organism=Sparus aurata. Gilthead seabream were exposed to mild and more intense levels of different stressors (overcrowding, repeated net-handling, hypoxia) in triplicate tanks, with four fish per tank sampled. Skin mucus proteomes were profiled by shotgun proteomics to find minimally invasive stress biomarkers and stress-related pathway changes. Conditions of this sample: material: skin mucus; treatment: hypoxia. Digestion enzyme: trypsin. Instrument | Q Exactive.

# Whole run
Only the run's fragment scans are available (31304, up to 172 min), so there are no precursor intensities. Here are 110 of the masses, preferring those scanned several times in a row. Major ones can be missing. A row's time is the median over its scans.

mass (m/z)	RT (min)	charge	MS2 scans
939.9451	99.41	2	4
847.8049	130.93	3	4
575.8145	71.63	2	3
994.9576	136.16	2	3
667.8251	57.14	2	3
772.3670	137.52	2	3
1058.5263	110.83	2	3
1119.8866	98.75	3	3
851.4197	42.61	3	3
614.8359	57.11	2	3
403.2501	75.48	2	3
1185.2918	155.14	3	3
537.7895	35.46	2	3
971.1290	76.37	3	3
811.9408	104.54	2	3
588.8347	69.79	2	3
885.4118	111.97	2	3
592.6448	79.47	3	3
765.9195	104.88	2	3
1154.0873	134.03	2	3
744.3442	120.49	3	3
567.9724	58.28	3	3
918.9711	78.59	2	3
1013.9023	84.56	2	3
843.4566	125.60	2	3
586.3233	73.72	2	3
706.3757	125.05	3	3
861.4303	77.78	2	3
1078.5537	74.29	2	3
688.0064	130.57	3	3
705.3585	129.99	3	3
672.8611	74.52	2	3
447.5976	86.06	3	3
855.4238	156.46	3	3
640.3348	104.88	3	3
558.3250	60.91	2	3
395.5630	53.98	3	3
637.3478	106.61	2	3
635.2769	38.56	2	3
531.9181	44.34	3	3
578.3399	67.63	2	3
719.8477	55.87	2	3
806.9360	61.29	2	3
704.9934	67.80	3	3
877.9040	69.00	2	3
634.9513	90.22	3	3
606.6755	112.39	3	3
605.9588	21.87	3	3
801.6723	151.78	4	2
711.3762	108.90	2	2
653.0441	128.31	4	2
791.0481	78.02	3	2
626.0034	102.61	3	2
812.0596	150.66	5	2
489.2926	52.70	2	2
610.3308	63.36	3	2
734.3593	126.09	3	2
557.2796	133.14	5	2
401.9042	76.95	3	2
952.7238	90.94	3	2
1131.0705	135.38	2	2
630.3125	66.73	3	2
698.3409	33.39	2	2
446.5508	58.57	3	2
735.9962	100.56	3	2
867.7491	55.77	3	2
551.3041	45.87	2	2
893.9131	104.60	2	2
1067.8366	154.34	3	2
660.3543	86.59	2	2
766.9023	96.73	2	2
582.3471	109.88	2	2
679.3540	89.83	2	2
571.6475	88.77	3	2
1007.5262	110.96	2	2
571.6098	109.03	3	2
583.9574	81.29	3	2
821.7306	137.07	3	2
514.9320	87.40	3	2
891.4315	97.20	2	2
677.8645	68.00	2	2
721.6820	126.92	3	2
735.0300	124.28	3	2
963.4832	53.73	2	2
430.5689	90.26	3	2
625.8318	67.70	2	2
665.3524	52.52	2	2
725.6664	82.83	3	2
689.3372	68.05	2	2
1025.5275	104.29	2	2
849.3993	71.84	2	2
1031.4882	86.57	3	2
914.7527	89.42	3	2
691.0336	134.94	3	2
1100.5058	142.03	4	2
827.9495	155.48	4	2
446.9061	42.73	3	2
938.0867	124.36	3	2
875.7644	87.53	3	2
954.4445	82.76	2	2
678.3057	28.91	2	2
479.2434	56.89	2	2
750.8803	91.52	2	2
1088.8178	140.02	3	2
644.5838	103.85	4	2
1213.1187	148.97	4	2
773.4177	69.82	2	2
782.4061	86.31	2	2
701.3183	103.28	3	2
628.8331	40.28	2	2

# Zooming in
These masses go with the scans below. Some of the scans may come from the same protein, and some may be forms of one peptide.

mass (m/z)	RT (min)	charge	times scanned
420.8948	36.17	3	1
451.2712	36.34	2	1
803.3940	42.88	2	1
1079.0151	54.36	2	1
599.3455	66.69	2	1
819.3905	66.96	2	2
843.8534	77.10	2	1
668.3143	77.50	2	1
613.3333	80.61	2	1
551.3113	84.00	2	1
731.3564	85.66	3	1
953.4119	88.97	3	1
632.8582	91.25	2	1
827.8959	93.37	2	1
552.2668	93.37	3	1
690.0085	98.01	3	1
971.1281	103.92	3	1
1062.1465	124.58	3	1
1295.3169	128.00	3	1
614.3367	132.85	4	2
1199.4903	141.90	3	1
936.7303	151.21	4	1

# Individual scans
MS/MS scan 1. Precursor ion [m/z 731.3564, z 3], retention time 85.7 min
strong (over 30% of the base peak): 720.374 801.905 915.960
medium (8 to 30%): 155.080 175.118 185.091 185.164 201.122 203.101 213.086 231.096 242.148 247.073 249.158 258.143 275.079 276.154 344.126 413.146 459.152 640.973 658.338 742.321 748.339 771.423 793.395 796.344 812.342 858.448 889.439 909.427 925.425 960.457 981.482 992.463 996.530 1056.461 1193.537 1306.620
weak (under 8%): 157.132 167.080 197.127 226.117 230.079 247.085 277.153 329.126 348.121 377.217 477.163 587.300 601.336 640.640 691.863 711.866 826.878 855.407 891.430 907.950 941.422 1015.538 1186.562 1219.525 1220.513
Leading candidate: ETMDIYGTREPQLAFHQR, 0.99
From: 26S proteasome non-ATPase regulatory subunit 3 (PSMD3, A0A671WHM3)
Peaks accounted for: [(801.905, "y13++"), (720.374, "y12++"), (915.960, "y15++"), (858.448, "y14++"), (242.148, "int(QL)"), (459.152, "b4-H2O+"), (981.482, "y16++"), (175.118, "y1+"), (213.086, "b2-H2O+"), (344.126, "b3-H2O+"), (231.096, "b2+"), (247.073, "int(MD)"), (793.395, "y13-NH3++"), (996.530, "y8+"), (249.158, "int(IY-CO)"), (203.101, "a2+"), (658.338, "y5+"), (771.423, "y6+"), (587.300, "y4+"), (226.117, "int(PQ)"), (477.163, "b4+"), (277.153, "int(IY)"), (711.866, "y12-NH3++"), (348.121, "int(TMD)"), (691.863, "y11++")]
Probable second peptide in the scan: NC[Carbamidomethyl]PGIC[Carbamidomethyl]SVLGGSHISTYDEK, charge 3, m/z 732.00; its peaks: b2+ 275.079, y2+ 276.154, y6+ 742.321, y7+ 855.407, y8+ 992.463, y11+ 1193.537, y12+ 1306.620

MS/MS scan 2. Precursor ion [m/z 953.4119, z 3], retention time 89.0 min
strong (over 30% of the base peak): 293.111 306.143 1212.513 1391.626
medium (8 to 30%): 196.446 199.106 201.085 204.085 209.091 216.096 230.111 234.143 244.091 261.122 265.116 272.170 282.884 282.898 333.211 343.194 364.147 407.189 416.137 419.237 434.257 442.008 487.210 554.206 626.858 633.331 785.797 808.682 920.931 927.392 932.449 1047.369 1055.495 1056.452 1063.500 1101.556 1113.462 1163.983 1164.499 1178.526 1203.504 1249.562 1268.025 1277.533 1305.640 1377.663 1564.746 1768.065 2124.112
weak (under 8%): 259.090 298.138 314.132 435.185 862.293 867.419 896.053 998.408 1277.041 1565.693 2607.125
Leading candidate: AAYEPTDEEC[Carbamidomethyl]EWKADEEEELTVSK, 0.90
From: Nucleosome assembly protein 1-like 1 (NAP1L1, A0A671YLZ0)
Peaks accounted for: [(1212.513, "y20++"), (306.143, "b3+"), (234.143, "y2+"), (1163.983, "y19++"), (1277.533, "y21++ M+1"), (407.189, "a4+"), (1249.562, "y11+"), (1377.663, "y12+"), (434.257, "y4+"), (1113.462, "y18++"), (1178.526, "y10+"), (364.147, "int(AYE)"), (1203.504, "y20-H2O++"), (1063.500, "y9+"), (1268.025, "y21-H2O++"), (333.211, "y3+"), (1277.041, "y21++"), (435.185, "b4+"), (314.132, "int(PTD)")]

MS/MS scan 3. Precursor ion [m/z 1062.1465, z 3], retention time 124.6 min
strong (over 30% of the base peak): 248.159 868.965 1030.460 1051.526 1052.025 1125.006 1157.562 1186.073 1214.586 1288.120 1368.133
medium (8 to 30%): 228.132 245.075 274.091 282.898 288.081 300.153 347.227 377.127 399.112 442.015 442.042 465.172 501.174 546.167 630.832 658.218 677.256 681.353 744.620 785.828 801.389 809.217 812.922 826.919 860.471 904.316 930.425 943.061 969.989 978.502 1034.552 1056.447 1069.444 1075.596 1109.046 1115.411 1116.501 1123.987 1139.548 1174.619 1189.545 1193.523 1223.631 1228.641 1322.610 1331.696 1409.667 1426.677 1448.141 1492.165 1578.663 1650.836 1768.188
Leading candidate: TTSC[Carbamidomethyl]C[Carbamidomethyl]FGGPDYSDLYVTSASLGLGQSERR, 0.90
From: Regucalcin (RGN, A0A671YSJ5)
Peaks accounted for: [(1214.586, "y23++"), (1288.120, "y24++"), (1052.025, "y19++ M+1"), (1157.562, "y21++"), (1186.073, "y22++"), (868.965, "y16++"), (1368.133, "y25++"), (1051.526, "y19++"), (969.989, "y18++"), (1448.141, "y26++"), (681.353, "y13++"), (1109.046, "y20++"), (630.832, "y12++"), (228.132, "int(GLG)")]

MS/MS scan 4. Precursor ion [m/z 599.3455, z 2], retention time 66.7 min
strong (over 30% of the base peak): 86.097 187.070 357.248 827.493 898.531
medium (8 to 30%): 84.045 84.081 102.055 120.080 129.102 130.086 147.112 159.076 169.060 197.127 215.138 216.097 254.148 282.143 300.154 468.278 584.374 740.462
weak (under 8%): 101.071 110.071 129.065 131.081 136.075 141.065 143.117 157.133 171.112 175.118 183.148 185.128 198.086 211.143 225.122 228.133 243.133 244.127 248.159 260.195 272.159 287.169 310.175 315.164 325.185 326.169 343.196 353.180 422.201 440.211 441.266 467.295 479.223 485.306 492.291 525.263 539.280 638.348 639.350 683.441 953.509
Leading candidate: EGIASGVVQPLK, 0.99
From: Fatty acid synthase (FASN, A0A671VHI1)
Peaks accounted for: [(86.097, "Imm-L/I"), (357.248, "y3+"), (827.493, "y8+"), (187.070, "b2+"), (898.531, "y9+"), (740.462, "y7+"), (147.112, "y1+"), (282.143, "b3-H2O+"), (300.154, "b3+"), (584.374, "y5+"), (129.102, "y1-H2O+"), (102.055, "a1+"), (468.278, "y4-NH3+"), (84.045, "Imm-E-H2O"), (169.060, "b2-H2O+"), (216.097, "int(ASG)"), (159.076, "a2+"), (84.081, "Imm-K-NH3"), (130.086, "y1-NH3+"), (272.159, "a3+"), (353.180, "b4-H2O+"), (467.295, "y4-H2O+"), (315.164, "int(ASGV)"), (343.196, "int(SGVV)"), (485.306, "y4+"), (211.143, "int(PL)"), (228.133, "int(VQ)"), (183.148, "int(PL-CO)"), (101.071, "Imm-Q"), (683.441, "y6+"), (325.185, "int(VQP)"), (260.195, "y2+"), (244.127, "int(SGV)"), (143.117, "int(GI-CO)"), (440.211, "b5-H2O+"), (157.133, "int(IA-CO)"), (171.112, "int(GI)"), (198.086, "int(ASG-H2O)"), (185.128, "int(IA)")]

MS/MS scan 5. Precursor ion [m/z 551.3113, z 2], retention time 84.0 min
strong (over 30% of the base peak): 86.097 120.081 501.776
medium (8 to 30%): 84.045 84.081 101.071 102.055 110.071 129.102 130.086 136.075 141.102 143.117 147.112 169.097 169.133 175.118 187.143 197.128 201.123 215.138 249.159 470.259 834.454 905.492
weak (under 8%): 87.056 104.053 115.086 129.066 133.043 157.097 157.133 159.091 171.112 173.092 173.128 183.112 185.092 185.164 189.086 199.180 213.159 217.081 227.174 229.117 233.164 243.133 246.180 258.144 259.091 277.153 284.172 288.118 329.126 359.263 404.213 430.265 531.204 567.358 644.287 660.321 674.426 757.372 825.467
Leading candidate: VPAC[Carbamidomethyl]AMLLVK, 0.99
From: a variant or close relative of Methylmalonate-semialdehyde/malonate-semialdehyde dehydrogenase [acylating], mitochondrial (ALDH6A1, A0A671YPH3)
Peaks accounted for: [(86.097, "Imm-L/I"), (501.776, "y9++"), (129.102, "y1-H2O+"), (147.112, "y1+"), (84.081, "Imm-K-NH3"), (169.133, "a2+"), (905.492, "y8+"), (130.086, "y1-NH3+"), (197.128, "b2+"), (834.454, "y7+"), (104.053, "Imm-M"), (644.287, "int(PAC[Carbamidomethyl]AML)"), (246.180, "y2+"), (329.126, "int(PAC[Carbamidomethyl])"), (674.426, "y6+"), (531.204, "int(PAC[Carbamidomethyl]AM)"), (359.263, "y3+"), (133.043, "Imm-C(cam)")]

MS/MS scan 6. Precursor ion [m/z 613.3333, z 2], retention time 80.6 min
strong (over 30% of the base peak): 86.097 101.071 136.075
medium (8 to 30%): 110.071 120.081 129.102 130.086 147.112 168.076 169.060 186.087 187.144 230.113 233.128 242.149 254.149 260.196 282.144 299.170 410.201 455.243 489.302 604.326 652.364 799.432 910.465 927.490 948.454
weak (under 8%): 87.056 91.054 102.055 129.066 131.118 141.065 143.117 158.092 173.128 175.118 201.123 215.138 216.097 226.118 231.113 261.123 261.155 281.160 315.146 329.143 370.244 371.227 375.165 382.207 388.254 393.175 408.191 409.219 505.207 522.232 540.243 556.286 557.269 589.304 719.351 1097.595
Leading candidate: QGIQFYTQIK, 0.99
From: Methylmalonate-semialdehyde/malonate-semialdehyde dehydrogenase [acylating], mitochondrial (ALDH6A1, A0A671YPH3)
Peaks accounted for: [(86.097, "Imm-L/I"), (136.075, "Imm-Y"), (101.071, "a1+"), (299.170, "b3+"), (129.102, "y1-H2O+"), (186.087, "b2+"), (147.112, "y1+"), (799.432, "y6+"), (652.364, "y5+"), (604.326, "precursor-H2O++"), (282.144, "b3-NH3+"), (489.302, "y4+"), (130.086, "y1-NH3+"), (260.196, "y2+"), (168.076, "b2-H2O+"), (910.465, "y7-NH3+"), (120.081, "Imm-F"), (927.490, "y7+"), (410.201, "b4-NH3+"), (230.113, "int(TQ)"), (242.149, "int(IQ)"), (455.243, "y7-H2O++"), (948.454, "b8-H2O+"), (169.060, "b2-NH3+"), (388.254, "y3+"), (158.092, "a2+"), (409.219, "b4-H2O+"), (371.227, "y3-NH3+"), (393.175, "int(YTQ)"), (540.243, "int(QFYT)"), (556.286, "b5-H2O+"), (281.160, "b3-H2O+"), (557.269, "b5-NH3+"), (370.244, "y3-H2O+"), (1097.595, "y9+"), (719.351, "b6-H2O+"), (375.165, "int(YTQ-H2O)")]

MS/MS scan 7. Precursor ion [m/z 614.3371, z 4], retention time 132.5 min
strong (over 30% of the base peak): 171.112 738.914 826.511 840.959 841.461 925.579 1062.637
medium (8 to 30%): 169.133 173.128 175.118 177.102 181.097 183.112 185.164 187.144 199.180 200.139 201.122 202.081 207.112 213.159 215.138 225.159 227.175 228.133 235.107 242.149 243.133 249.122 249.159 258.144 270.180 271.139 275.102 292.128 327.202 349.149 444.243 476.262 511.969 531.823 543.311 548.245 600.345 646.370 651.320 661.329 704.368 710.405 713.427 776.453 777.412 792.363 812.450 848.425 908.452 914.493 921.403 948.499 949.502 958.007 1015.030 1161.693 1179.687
Leading candidate: GIVGVNSFGFGGSNVHVILRPAEK, 0.99
From: Fatty acid synthase (FASN, A0A671VHI1)
Peaks accounted for: [(841.461, "y16++ M+1"), (738.914, "y14++"), (840.959, "y16++"), (171.112, "b2+"), (826.511, "y7+"), (1062.637, "y9+"), (925.579, "y8+"), (914.493, "y17++"), (812.450, "y15++"), (710.405, "y13++"), (531.823, "y9++"), (207.112, "int(SF-CO)"), (202.081, "int(NS)"), (292.128, "int(SFG)"), (958.007, "y18++"), (444.243, "y4+"), (199.180, "int(IL-CO)"), (713.427, "y6+"), (185.164, "int(IV-CO)"), (327.202, "b4+"), (949.502, "y18-NH3++"), (1015.030, "y19++"), (270.180, "b3+"), (271.139, "int(GVN)"), (213.159, "int(IV)"), (235.107, "int(SF)"), (600.345, "y5+"), (258.144, "y2-H2O+"), (349.149, "int(NSF)"), (227.175, "int(IL)")]

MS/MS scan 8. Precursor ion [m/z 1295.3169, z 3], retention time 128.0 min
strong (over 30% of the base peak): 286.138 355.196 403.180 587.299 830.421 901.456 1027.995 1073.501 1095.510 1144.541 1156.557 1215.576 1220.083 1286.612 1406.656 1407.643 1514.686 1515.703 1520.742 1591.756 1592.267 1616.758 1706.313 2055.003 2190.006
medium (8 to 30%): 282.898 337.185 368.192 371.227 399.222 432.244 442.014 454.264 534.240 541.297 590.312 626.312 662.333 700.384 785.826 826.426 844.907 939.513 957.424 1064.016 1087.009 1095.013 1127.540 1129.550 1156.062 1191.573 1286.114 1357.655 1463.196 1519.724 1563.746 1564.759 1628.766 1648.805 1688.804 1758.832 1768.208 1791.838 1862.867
Leading candidate: unassigned

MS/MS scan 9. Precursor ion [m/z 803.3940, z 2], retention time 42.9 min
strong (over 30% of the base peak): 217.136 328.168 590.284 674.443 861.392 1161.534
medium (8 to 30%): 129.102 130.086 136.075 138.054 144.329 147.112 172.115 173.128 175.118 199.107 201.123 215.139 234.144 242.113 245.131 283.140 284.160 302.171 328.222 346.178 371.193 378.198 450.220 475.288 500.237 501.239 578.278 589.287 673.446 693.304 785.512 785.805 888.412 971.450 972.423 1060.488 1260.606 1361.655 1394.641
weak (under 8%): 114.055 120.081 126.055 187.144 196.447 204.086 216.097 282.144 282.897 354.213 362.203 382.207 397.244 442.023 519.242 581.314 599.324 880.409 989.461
Leading candidate: MLTVTAQPADQSESK, 0.99
From: Heme oxygenase (HMOX1, A0A671YMD0)
Peaks accounted for: [(861.392, "y8+"), (1161.534, "y11+"), (217.136, "a2+"), (328.168, "b3-H2O+"), (346.178, "b3+"), (245.131, "b2+"), (129.102, "y1-H2O+"), (1060.488, "y10+"), (972.423, "y9-NH3+"), (147.112, "y1+"), (215.139, "int(LT)"), (173.128, "int(TV-CO)"), (201.123, "int(TV)"), (450.220, "y4+"), (130.086, "y1-NH3+"), (578.278, "y5+"), (234.144, "y2+"), (1260.606, "y12+"), (1361.655, "y13+"), (971.450, "y9-H2O+"), (302.171, "int(TVT)"), (693.304, "y6+"), (284.160, "int(TVT-H2O)"), (989.461, "y9+"), (599.324, "b6-H2O+"), (216.097, "int(QS)"), (187.144, "int(LT-CO)")]

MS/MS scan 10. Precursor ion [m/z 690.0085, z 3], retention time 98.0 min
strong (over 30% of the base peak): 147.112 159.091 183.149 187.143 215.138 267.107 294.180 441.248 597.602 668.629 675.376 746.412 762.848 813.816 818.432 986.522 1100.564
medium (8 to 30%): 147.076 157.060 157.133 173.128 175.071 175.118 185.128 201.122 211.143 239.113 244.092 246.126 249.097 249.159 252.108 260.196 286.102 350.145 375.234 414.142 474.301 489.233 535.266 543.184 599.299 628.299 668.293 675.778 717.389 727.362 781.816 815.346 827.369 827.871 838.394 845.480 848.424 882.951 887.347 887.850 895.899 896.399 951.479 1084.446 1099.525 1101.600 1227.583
Leading candidate: SSEWLDIHNPATNEVISR, 0.99
From: a variant or close relative of Methylmalonate-semialdehyde/malonate-semialdehyde dehydrogenase [acylating], mitochondrial (ALDH6A1, A0A671YPH3)
Peaks accounted for: [(986.522, "y9+"), (159.091, "Imm-W"), (1100.564, "y10+"), (818.432, "y7+"), (157.060, "b2-H2O+"), (286.102, "b3-H2O+"), (175.118, "y1+"), (147.076, "a2+"), (717.389, "y6+"), (175.071, "b2+"), (882.951, "y15++"), (474.301, "y4+"), (375.234, "y3+")]

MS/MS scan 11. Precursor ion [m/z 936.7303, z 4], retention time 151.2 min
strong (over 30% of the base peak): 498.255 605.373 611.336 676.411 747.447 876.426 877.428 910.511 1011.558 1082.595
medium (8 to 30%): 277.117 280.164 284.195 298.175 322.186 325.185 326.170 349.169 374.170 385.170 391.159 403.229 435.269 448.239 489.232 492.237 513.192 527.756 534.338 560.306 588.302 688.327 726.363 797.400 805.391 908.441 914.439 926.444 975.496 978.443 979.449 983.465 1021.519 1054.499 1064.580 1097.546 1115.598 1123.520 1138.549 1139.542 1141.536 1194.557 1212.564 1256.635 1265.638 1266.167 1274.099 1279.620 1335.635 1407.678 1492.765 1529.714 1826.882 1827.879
Leading candidate: PSAELIDAEGASAPLMELLHSNNEGIATYAAAVLFR as its M+2 isotope, 0.90
Peaks accounted for: [(747.447, "y7+"), (676.411, "y6+"), (910.511, "y8+"), (1082.595, "y10+"), (1011.558, "y9+"), (611.336, "b6+"), (605.373, "y5+"), (498.255, "b5+"), (322.186, "y2+"), (726.363, "b7+"), (534.338, "y4+"), (1274.099, "b25++"), (435.269, "y3+"), (385.170, "b4+"), (1123.520, "b12-H2O+"), (1194.557, "b13-H2O+"), (797.400, "b8+"), (983.465, "b10+"), (1212.564, "b13+"), (926.444, "b9+"), (1407.678, "b28-H2O++"), (1054.499, "b11+"), (374.170, "int(LME)"), (1064.580, "y10-H2O+"), (284.195, "int(AVL)"), (1141.536, "b12+")]

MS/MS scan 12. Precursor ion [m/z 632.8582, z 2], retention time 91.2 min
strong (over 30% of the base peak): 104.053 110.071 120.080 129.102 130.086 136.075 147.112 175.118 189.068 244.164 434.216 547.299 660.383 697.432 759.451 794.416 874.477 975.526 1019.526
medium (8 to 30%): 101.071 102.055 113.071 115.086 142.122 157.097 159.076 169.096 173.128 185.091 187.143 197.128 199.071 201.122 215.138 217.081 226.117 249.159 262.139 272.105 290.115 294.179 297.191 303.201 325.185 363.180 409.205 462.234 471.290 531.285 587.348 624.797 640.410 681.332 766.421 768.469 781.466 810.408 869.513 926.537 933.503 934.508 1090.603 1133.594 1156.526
Leading candidate: RFEFTLPAGVK, 0.99
From: Macro domain-containing protein (A0A671W6B3)
Peaks accounted for: [(129.102, "y1-H2O+"), (147.112, "y1+"), (120.080, "Imm-F"), (130.086, "y1-NH3+"), (794.416, "b6+"), (1019.526, "b9+"), (471.290, "y5+"), (102.055, "Imm-E"), (226.117, "int(PAG)"), (766.421, "a6+"), (303.201, "y3+"), (681.332, "b5+"), (325.185, "int(PAGV)")]
Probable second peptide in the scan: MGTTDVLIAGMR, charge 2, m/z 632.82; its peaks: y1+ 175.118, b2+ 189.068, b3+ 290.115, y3+ 363.180, y4+ 434.216, y5+ 547.299, y6+ 660.383, y7+ 759.451, y8+ 874.477, y9+ 975.526, y11+ 1133.594

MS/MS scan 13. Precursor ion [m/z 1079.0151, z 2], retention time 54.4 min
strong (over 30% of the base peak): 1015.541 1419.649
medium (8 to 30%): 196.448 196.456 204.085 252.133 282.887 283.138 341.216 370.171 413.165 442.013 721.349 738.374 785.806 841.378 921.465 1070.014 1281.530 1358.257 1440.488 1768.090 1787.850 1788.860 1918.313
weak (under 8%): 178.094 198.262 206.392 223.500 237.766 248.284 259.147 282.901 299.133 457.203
Leading candidate: SPNAPTAVPSQADSTSLEQEK, 0.60
From: SET binding factor 1 (SBF1, A0A671Y0X9), if the peptide is right
Peaks accounted for: [(1419.649, "y13+"), (738.374, "b8+"), (370.171, "b4+"), (1788.860, "y17+ M+1"), (1787.850, "y17+"), (721.349, "b8-NH3+"), (1070.014, "precursor-H2O++"), (283.138, "int(PNA)"), (299.133, "b3+")]

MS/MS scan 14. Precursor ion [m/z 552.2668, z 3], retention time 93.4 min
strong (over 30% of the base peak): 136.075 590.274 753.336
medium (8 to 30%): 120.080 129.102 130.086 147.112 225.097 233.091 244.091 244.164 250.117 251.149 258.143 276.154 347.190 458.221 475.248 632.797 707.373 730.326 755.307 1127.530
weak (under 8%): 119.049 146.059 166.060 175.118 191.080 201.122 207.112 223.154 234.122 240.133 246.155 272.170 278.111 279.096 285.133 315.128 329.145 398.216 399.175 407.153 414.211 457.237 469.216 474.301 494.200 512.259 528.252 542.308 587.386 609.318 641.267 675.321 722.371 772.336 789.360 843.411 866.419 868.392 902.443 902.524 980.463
Leading candidate: NYLHFNLYDQAEK, 0.99
From: 26S proteasome non-ATPase regulatory subunit 3 (PSMD3, A0A671WHM3)
Peaks accounted for: [(136.075, "Imm-Y"), (590.274, "y5+"), (753.336, "y6+"), (250.117, "a2+"), (129.102, "y1-H2O+"), (251.149, "int(LH)"), (147.112, "y1+"), (120.080, "Imm-F"), (475.248, "y4+"), (347.190, "y3+"), (244.091, "int(DQ)"), (130.086, "y1-NH3+"), (258.143, "y2-H2O+"), (1127.530, "y9+"), (458.221, "y4-NH3+"), (276.154, "y2+"), (632.797, "y10++"), (789.360, "b6+"), (980.463, "y8+"), (315.128, "int(DQA)"), (399.175, "int(HFN)"), (512.259, "int(LHFN)"), (772.336, "b6-NH3+"), (457.237, "y4-H2O+"), (285.133, "int(HF)"), (675.321, "b5+"), (866.419, "y7+"), (398.216, "int(LHF)"), (223.154, "int(LH-CO)"), (902.443, "b7+"), (528.252, "b4+"), (278.111, "b2+"), (329.145, "int(QAE)"), (279.096, "int(YD)"), (407.153, "int(YDQ)"), (414.211, "int(YLH)")]

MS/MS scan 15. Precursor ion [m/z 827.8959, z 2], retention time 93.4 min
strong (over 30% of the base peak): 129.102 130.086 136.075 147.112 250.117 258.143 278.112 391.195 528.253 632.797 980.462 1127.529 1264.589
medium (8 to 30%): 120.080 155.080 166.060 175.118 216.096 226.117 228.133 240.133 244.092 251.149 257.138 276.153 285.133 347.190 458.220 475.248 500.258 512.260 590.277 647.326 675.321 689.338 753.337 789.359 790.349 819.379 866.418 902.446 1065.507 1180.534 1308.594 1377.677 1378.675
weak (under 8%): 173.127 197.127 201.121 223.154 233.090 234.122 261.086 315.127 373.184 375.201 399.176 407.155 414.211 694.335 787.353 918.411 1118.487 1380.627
The same neutral mass as scan 14, in a different charge state and at about the same time. Shared peaks include scan 14's y3+, y4+, y5+, y6+, y7+, y8+, y9+ and y10++.
Leading candidate: NYLHFNLYDQAEK, 0.99
From: 26S proteasome non-ATPase regulatory subunit 3 (PSMD3, A0A671WHM3)
Peaks accounted for: [(250.117, "a2+"), (1127.529, "y9+"), (278.112, "b2+"), (136.075, "Imm-Y"), (632.797, "y10++"), (1264.589, "y10+"), (147.112, "y1+"), (129.102, "y1-H2O+"), (980.462, "y8+"), (391.195, "b3+"), (528.253, "b4+"), (130.086, "y1-NH3+"), (258.143, "y2-H2O+"), (675.321, "b5+"), (753.337, "y6+"), (347.190, "y3+"), (475.248, "y4+"), (902.446, "b7+"), (590.277, "y5+"), (251.149, "int(LH)"), (276.153, "y2+"), (285.133, "int(HF)"), (689.338, "y11++"), (1180.534, "b9+"), (647.326, "a5+"), (819.379, "precursor-NH3++"), (866.418, "y7+"), (458.220, "y4-NH3+"), (120.080, "Imm-F"), (500.258, "a4+"), (789.359, "b6+"), (1065.507, "b8+"), (1378.675, "y11+ M+1"), (1377.677, "y11+"), (244.092, "int(DQ)"), (512.260, "int(LHFN)"), (257.138, "int(HF-CO)"), (228.133, "int(NL)"), (1308.594, "b10+"), (216.096, "int(DQ-CO)"), (223.154, "int(LH-CO)"), (261.086, "b2-NH3+"), (373.184, "b3-H2O+"), (414.211, "int(YLH)"), (399.176, "int(HFN)"), (407.155, "int(YDQ)"), (375.201, "int(FNL)"), (315.127, "int(DQA)")]

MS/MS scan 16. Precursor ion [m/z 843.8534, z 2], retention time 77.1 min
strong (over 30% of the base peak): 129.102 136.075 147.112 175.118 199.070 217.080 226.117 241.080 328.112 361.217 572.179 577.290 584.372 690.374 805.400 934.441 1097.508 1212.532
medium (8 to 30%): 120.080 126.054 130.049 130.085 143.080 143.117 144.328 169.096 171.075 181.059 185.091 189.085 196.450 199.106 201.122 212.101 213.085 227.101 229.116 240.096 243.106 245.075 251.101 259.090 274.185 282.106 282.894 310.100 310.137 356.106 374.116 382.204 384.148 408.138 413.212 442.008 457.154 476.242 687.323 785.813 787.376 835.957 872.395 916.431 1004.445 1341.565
Leading candidate: ESEEDYEDLTDSVR, 0.99
From: Uncharacterized protein (A0A671Y3M7)
Peaks accounted for: [(805.400, "y7+"), (934.441, "y8+"), (1097.508, "y9+"), (136.075, "Imm-Y"), (1212.532, "y10+"), (577.290, "y5+"), (690.374, "y6+"), (361.217, "y3+"), (175.118, "y1+"), (328.112, "b3-H2O+"), (199.070, "b2-H2O+"), (241.080, "int(EE-H2O)"), (217.080, "b2+"), (572.179, "b5-H2O+"), (356.106, "int(EED-H2O)"), (1341.565, "y11+"), (476.242, "y4+"), (189.085, "a2+"), (374.116, "int(EED)"), (259.090, "int(EE)"), (408.138, "int(EDY)"), (457.154, "b4-H2O+"), (201.122, "int(DL-CO)"), (245.075, "int(ED)"), (229.116, "int(DL)"), (274.185, "y2+"), (916.431, "y8-H2O+")]

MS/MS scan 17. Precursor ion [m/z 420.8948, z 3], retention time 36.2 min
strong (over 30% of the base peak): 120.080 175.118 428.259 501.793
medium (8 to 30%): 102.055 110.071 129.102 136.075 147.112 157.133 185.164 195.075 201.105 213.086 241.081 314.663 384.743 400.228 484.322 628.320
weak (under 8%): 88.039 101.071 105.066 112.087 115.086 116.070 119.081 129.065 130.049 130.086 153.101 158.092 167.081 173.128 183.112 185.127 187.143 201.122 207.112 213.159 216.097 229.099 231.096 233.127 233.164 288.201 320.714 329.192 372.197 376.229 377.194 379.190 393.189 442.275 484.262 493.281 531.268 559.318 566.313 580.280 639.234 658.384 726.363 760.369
Leading candidate: EEFSQRPVLR, 0.99
From: Tripartite motif-containing protein 16-like (LOC115589545, A0A671UQ04)
Peaks accounted for: [(120.080, "Imm-F"), (428.259, "y7++"), (501.793, "y8++"), (175.118, "y1+"), (102.055, "a1+"), (185.164, "int(VL-CO)"), (484.322, "y4+"), (384.743, "y6++"), (241.081, "b2-H2O+"), (158.092, "y1-NH3+"), (231.096, "a2+"), (101.071, "Imm-Q"), (112.087, "Imm-R-NH3"), (376.229, "y6-NH3++"), (320.714, "y5++"), (493.281, "y8-NH3++"), (213.159, "int(VL)"), (566.313, "y9++"), (216.097, "int(SQ)"), (288.201, "y2+"), (372.197, "int(SQR)")]

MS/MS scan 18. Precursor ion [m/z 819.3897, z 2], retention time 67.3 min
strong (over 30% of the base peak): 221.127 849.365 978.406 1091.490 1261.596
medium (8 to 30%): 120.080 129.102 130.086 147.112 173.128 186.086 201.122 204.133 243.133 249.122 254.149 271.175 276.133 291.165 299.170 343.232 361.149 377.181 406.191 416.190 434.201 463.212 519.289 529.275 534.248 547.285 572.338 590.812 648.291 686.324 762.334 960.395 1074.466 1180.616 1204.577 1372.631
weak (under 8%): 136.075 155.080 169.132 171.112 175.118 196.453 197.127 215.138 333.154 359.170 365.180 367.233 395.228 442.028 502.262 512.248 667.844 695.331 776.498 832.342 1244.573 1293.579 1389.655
Leading candidate: TFQGILESNNAGDSGK, 0.99
From: Fatty acid synthase (FASN, A0A671VHI1)
Peaks accounted for: [(1091.490, "y11+"), (221.127, "a2+"), (849.365, "y9+"), (978.406, "y10+"), (1261.596, "y13+"), (434.201, "b4+"), (463.212, "y5+"), (291.165, "y3+"), (186.086, "int(QG)"), (129.102, "y1-H2O+"), (249.122, "b2+"), (120.080, "Imm-F"), (299.170, "int(QGI)"), (534.248, "y6+"), (762.334, "y8+"), (147.112, "y1+"), (519.289, "a5+"), (648.291, "y7+"), (1204.577, "y12+"), (960.395, "y10-H2O+"), (686.324, "y14-H2O++"), (276.133, "int(FQ)"), (130.086, "y1-NH3+"), (416.190, "b4-H2O+"), (1074.466, "y11-NH3+"), (1372.631, "y14-NH3+"), (204.133, "y2+"), (377.181, "b3+"), (547.285, "b5+"), (529.275, "b5-H2O+"), (406.191, "y4+"), (243.133, "int(LE)"), (333.154, "int(FQG)"), (1389.655, "y14+"), (359.170, "b3-H2O+"), (1244.573, "y13-NH3+"), (832.342, "y9-NH3+"), (215.138, "int(LE-CO)"), (171.112, "int(GI)"), (695.331, "y14++")]

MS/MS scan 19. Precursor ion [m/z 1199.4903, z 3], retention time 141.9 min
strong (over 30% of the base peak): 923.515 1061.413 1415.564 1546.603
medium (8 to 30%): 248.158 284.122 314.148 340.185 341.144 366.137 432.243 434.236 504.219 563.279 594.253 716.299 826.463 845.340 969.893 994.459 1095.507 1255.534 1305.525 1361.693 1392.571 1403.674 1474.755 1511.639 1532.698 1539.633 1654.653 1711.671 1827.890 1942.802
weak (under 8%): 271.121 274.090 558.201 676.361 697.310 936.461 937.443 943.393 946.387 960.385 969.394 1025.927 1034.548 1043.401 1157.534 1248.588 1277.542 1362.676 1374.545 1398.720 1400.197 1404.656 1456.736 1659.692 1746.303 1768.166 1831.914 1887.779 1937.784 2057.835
Leading candidate: MRSEPDETDPFSFDGPEIMC[Carbamidomethyl]C[Carbamidomethyl]TGC[Carbamidomethyl]TIEWTK, 0.90
From: Nucleosome assembly protein 1-like 1 (NAP1L1, A0A671YLZ0)
Peaks accounted for: [(1061.413, "b9+"), (1546.603, "y12+"), (1415.564, "y11+"), (563.279, "y4+"), (1654.653, "b14+"), (1255.534, "y10+"), (1711.671, "b15+"), (994.459, "y8+"), (1305.525, "b11+"), (716.299, "b6+"), (504.219, "b4+"), (434.236, "y3+"), (248.158, "y2+"), (1095.507, "y9+"), (1539.633, "b13+"), (340.185, "int(PEI)"), (284.122, "int(GPE)"), (845.340, "b7+"), (969.893, "b17++ M+1"), (594.253, "int(PFSFD)"), (1392.571, "b12+"), (1511.639, "a13+"), (1942.802, "y16+"), (937.443, "y7+"), (946.387, "b8+"), (1043.401, "b9-H2O+"), (1659.692, "y13+"), (1374.545, "b12-H2O+"), (676.361, "y5+"), (271.121, "b2-NH3+"), (969.394, "b17++"), (1937.784, "b17+"), (943.393, "y15++"), (960.385, "b17-H2O++"), (1025.927, "b18++"), (1277.542, "a11+"), (558.201, "int(PDETD)"), (2057.835, "y17+")]

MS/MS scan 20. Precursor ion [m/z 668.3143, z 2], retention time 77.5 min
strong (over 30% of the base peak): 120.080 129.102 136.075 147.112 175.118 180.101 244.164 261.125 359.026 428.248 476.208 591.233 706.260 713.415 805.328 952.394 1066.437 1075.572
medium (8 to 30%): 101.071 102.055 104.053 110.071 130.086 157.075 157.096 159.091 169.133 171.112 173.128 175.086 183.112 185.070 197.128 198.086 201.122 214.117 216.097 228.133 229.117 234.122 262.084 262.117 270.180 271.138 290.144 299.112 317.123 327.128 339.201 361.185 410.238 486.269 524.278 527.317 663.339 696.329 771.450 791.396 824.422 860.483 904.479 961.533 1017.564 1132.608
Leading candidate: LGVNFVDDGEDR, 0.99
From: RNA binding motif protein 45 (RBM45, A0A671VN92)
Peaks accounted for: [(706.260, "y6+"), (805.328, "y7+"), (120.080, "Imm-F"), (175.118, "y1+"), (476.208, "y4+"), (1066.437, "y9+"), (952.394, "y8+"), (591.233, "y5+"), (171.112, "b2+"), (102.055, "Imm-E"), (290.144, "y2+"), (271.138, "int(GVN)"), (361.185, "int(VNF)"), (270.180, "b3+")]

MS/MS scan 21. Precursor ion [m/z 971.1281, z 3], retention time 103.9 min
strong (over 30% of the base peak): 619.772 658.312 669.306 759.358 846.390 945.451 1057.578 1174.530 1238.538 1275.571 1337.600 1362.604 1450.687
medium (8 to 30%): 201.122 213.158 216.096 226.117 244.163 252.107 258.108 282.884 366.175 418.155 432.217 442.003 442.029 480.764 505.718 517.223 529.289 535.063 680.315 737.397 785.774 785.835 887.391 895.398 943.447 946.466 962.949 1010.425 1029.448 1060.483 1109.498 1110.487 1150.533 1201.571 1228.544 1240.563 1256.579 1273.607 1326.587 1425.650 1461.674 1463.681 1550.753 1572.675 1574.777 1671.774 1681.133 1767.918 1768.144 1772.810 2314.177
Leading candidate: VHEWQSQDVEVLVSTNDVSTPEGAER, 0.99
From: Fatty acid synthase (FASN, A0A671VHI1)
Peaks accounted for: [(846.390, "y8+"), (658.312, "y6+"), (1238.538, "b10+"), (1362.604, "y13+"), (619.772, "b10++"), (1174.530, "y11+"), (1337.600, "b11+"), (945.451, "y9+"), (1450.687, "b12+"), (669.306, "b11++"), (759.358, "y7+"), (1275.571, "y12+"), (1060.483, "y10+"), (1109.498, "b9+"), (1461.674, "y14+"), (216.096, "int(QS)"), (1010.425, "b8+"), (680.315, "b5+"), (366.175, "b3+"), (432.217, "y4+"), (895.398, "b7+"), (1273.607, "y23++"), (418.155, "int(STND)"), (213.158, "int(VL)"), (505.718, "b8++"), (1240.563, "b22++"), (258.108, "int(EGA)")]

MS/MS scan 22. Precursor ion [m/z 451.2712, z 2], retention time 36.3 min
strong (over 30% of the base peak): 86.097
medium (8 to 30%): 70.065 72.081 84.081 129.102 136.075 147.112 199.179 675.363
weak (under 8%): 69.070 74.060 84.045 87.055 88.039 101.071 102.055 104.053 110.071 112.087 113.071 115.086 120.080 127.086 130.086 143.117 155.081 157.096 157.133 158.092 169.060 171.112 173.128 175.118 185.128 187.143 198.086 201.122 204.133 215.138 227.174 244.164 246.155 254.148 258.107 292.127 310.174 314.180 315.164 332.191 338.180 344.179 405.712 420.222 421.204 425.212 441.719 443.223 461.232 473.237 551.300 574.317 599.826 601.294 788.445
Leading candidate: IITLEQGK, 0.99
From: Methylmalonate-semialdehyde/malonate-semialdehyde dehydrogenase [acylating], mitochondrial (ALDH6A1, A0A671YPH3)
Peaks accounted for: [(86.097, "Imm-L/I"), (199.179, "a2+"), (675.363, "y6+"), (129.102, "y1-H2O+"), (147.112, "y1+"), (84.081, "Imm-K-NH3"), (84.045, "Imm-E-H2O"), (130.086, "y1-NH3+"), (227.174, "b2+"), (102.055, "Imm-E"), (332.191, "y3+"), (461.232, "y4+"), (101.071, "Imm-Q"), (215.138, "int(IT)"), (187.143, "int(IT-CO)"), (315.164, "y3-NH3+"), (204.133, "y2+"), (574.317, "y5+"), (443.223, "y4-H2O+"), (74.060, "Imm-T"), (314.180, "y3-H2O+"), (788.445, "y7+"), (258.107, "int(EQ)"), (344.179, "int(TLE)")]

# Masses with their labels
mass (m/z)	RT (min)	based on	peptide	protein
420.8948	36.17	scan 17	EEFSQRPVLR	Tripartite motif-containing protein 16-like (A0A671UQ04)
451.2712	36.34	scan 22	IITLEQGK	ALDH6A1
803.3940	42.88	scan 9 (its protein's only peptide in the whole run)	MLTVTAQPADQSESK	HMOX1 (rests on one peptide)
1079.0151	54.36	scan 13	SPNAPTAVPSQADSTSLEQEK (uncertain)	SBF1, if the peptide is right
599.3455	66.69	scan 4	EGIASGVVQPLK	FASN
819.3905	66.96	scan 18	TFQGILESNNAGDSGK	FASN
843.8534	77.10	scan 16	ESEEDYEDLTDSVR	Uncharacterized protein (A0A671Y3M7)
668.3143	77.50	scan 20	LGVNFVDDGEDR	RBM45
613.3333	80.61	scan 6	QGIQFYTQIK	ALDH6A1
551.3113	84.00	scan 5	VPAC[Carbamidomethyl]AMLLVK	a variant or close relative of ALDH6A1
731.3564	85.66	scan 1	ETMDIYGTREPQLAFHQR	PSMD3
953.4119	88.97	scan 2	AAYEPTDEEC[Carbamidomethyl]EWKADEEEELTVSK	NAP1L1
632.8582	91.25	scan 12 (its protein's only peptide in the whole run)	RFEFTLPAGVK	Macro domain-containing protein (A0A671W6B3) (rests on one peptide)
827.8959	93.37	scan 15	NYLHFNLYDQAEK	PSMD3
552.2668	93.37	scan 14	NYLHFNLYDQAEK	PSMD3
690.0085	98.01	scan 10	SSEWLDIHNPATNEVISR	a variant or close relative of ALDH6A1
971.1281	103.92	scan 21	VHEWQSQDVEVLVSTNDVSTPEGAER	FASN
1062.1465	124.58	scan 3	TTSC[Carbamidomethyl]C[Carbamidomethyl]FGGPDYSDLYVTSASLGLGQSERR	RGN
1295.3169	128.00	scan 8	unassigned	-
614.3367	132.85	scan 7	GIVGVNSFGFGGSNVHVILRPAEK	FASN
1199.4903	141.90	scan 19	MRSEPDETDPFSFDGPEIMC[Carbamidomethyl]C[Carbamidomethyl]TGC[Carbamidomethyl]TIEWTK	NAP1L1
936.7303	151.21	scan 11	PSAELIDAEGASAPLMELLHSNNEGIATYAAAVLFR as its M+2 isotope	-

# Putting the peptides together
- Scans 1, 14 and 15: 2 peptides of 26S proteasome non-ATPase regulatory subunit 3 (PSMD3, A0A671WHM3). These scans cover residues 242-254 and 447-464 of its 519 residues.
- Scans 2 and 19: 2 peptides of Nucleosome assembly protein 1-like 1 (NAP1L1, A0A671YLZ0). These scans cover residues 124-147 and 240-269 of its 398 residues.
- Scans 4, 7, 18 and 21: 4 peptides of Fatty acid synthase (FASN, A0A671VHI1). These scans cover residues 386-409, 1008-1023, 1825-1836 and 1938-1963 of its 2513 residues.
- Scans 5, 6, 10 and 22: 4 peptides of Methylmalonate-semialdehyde/malonate-semialdehyde dehydrogenase [acylating], mitochondrial (ALDH6A1, A0A671YPH3) or of its close relatives.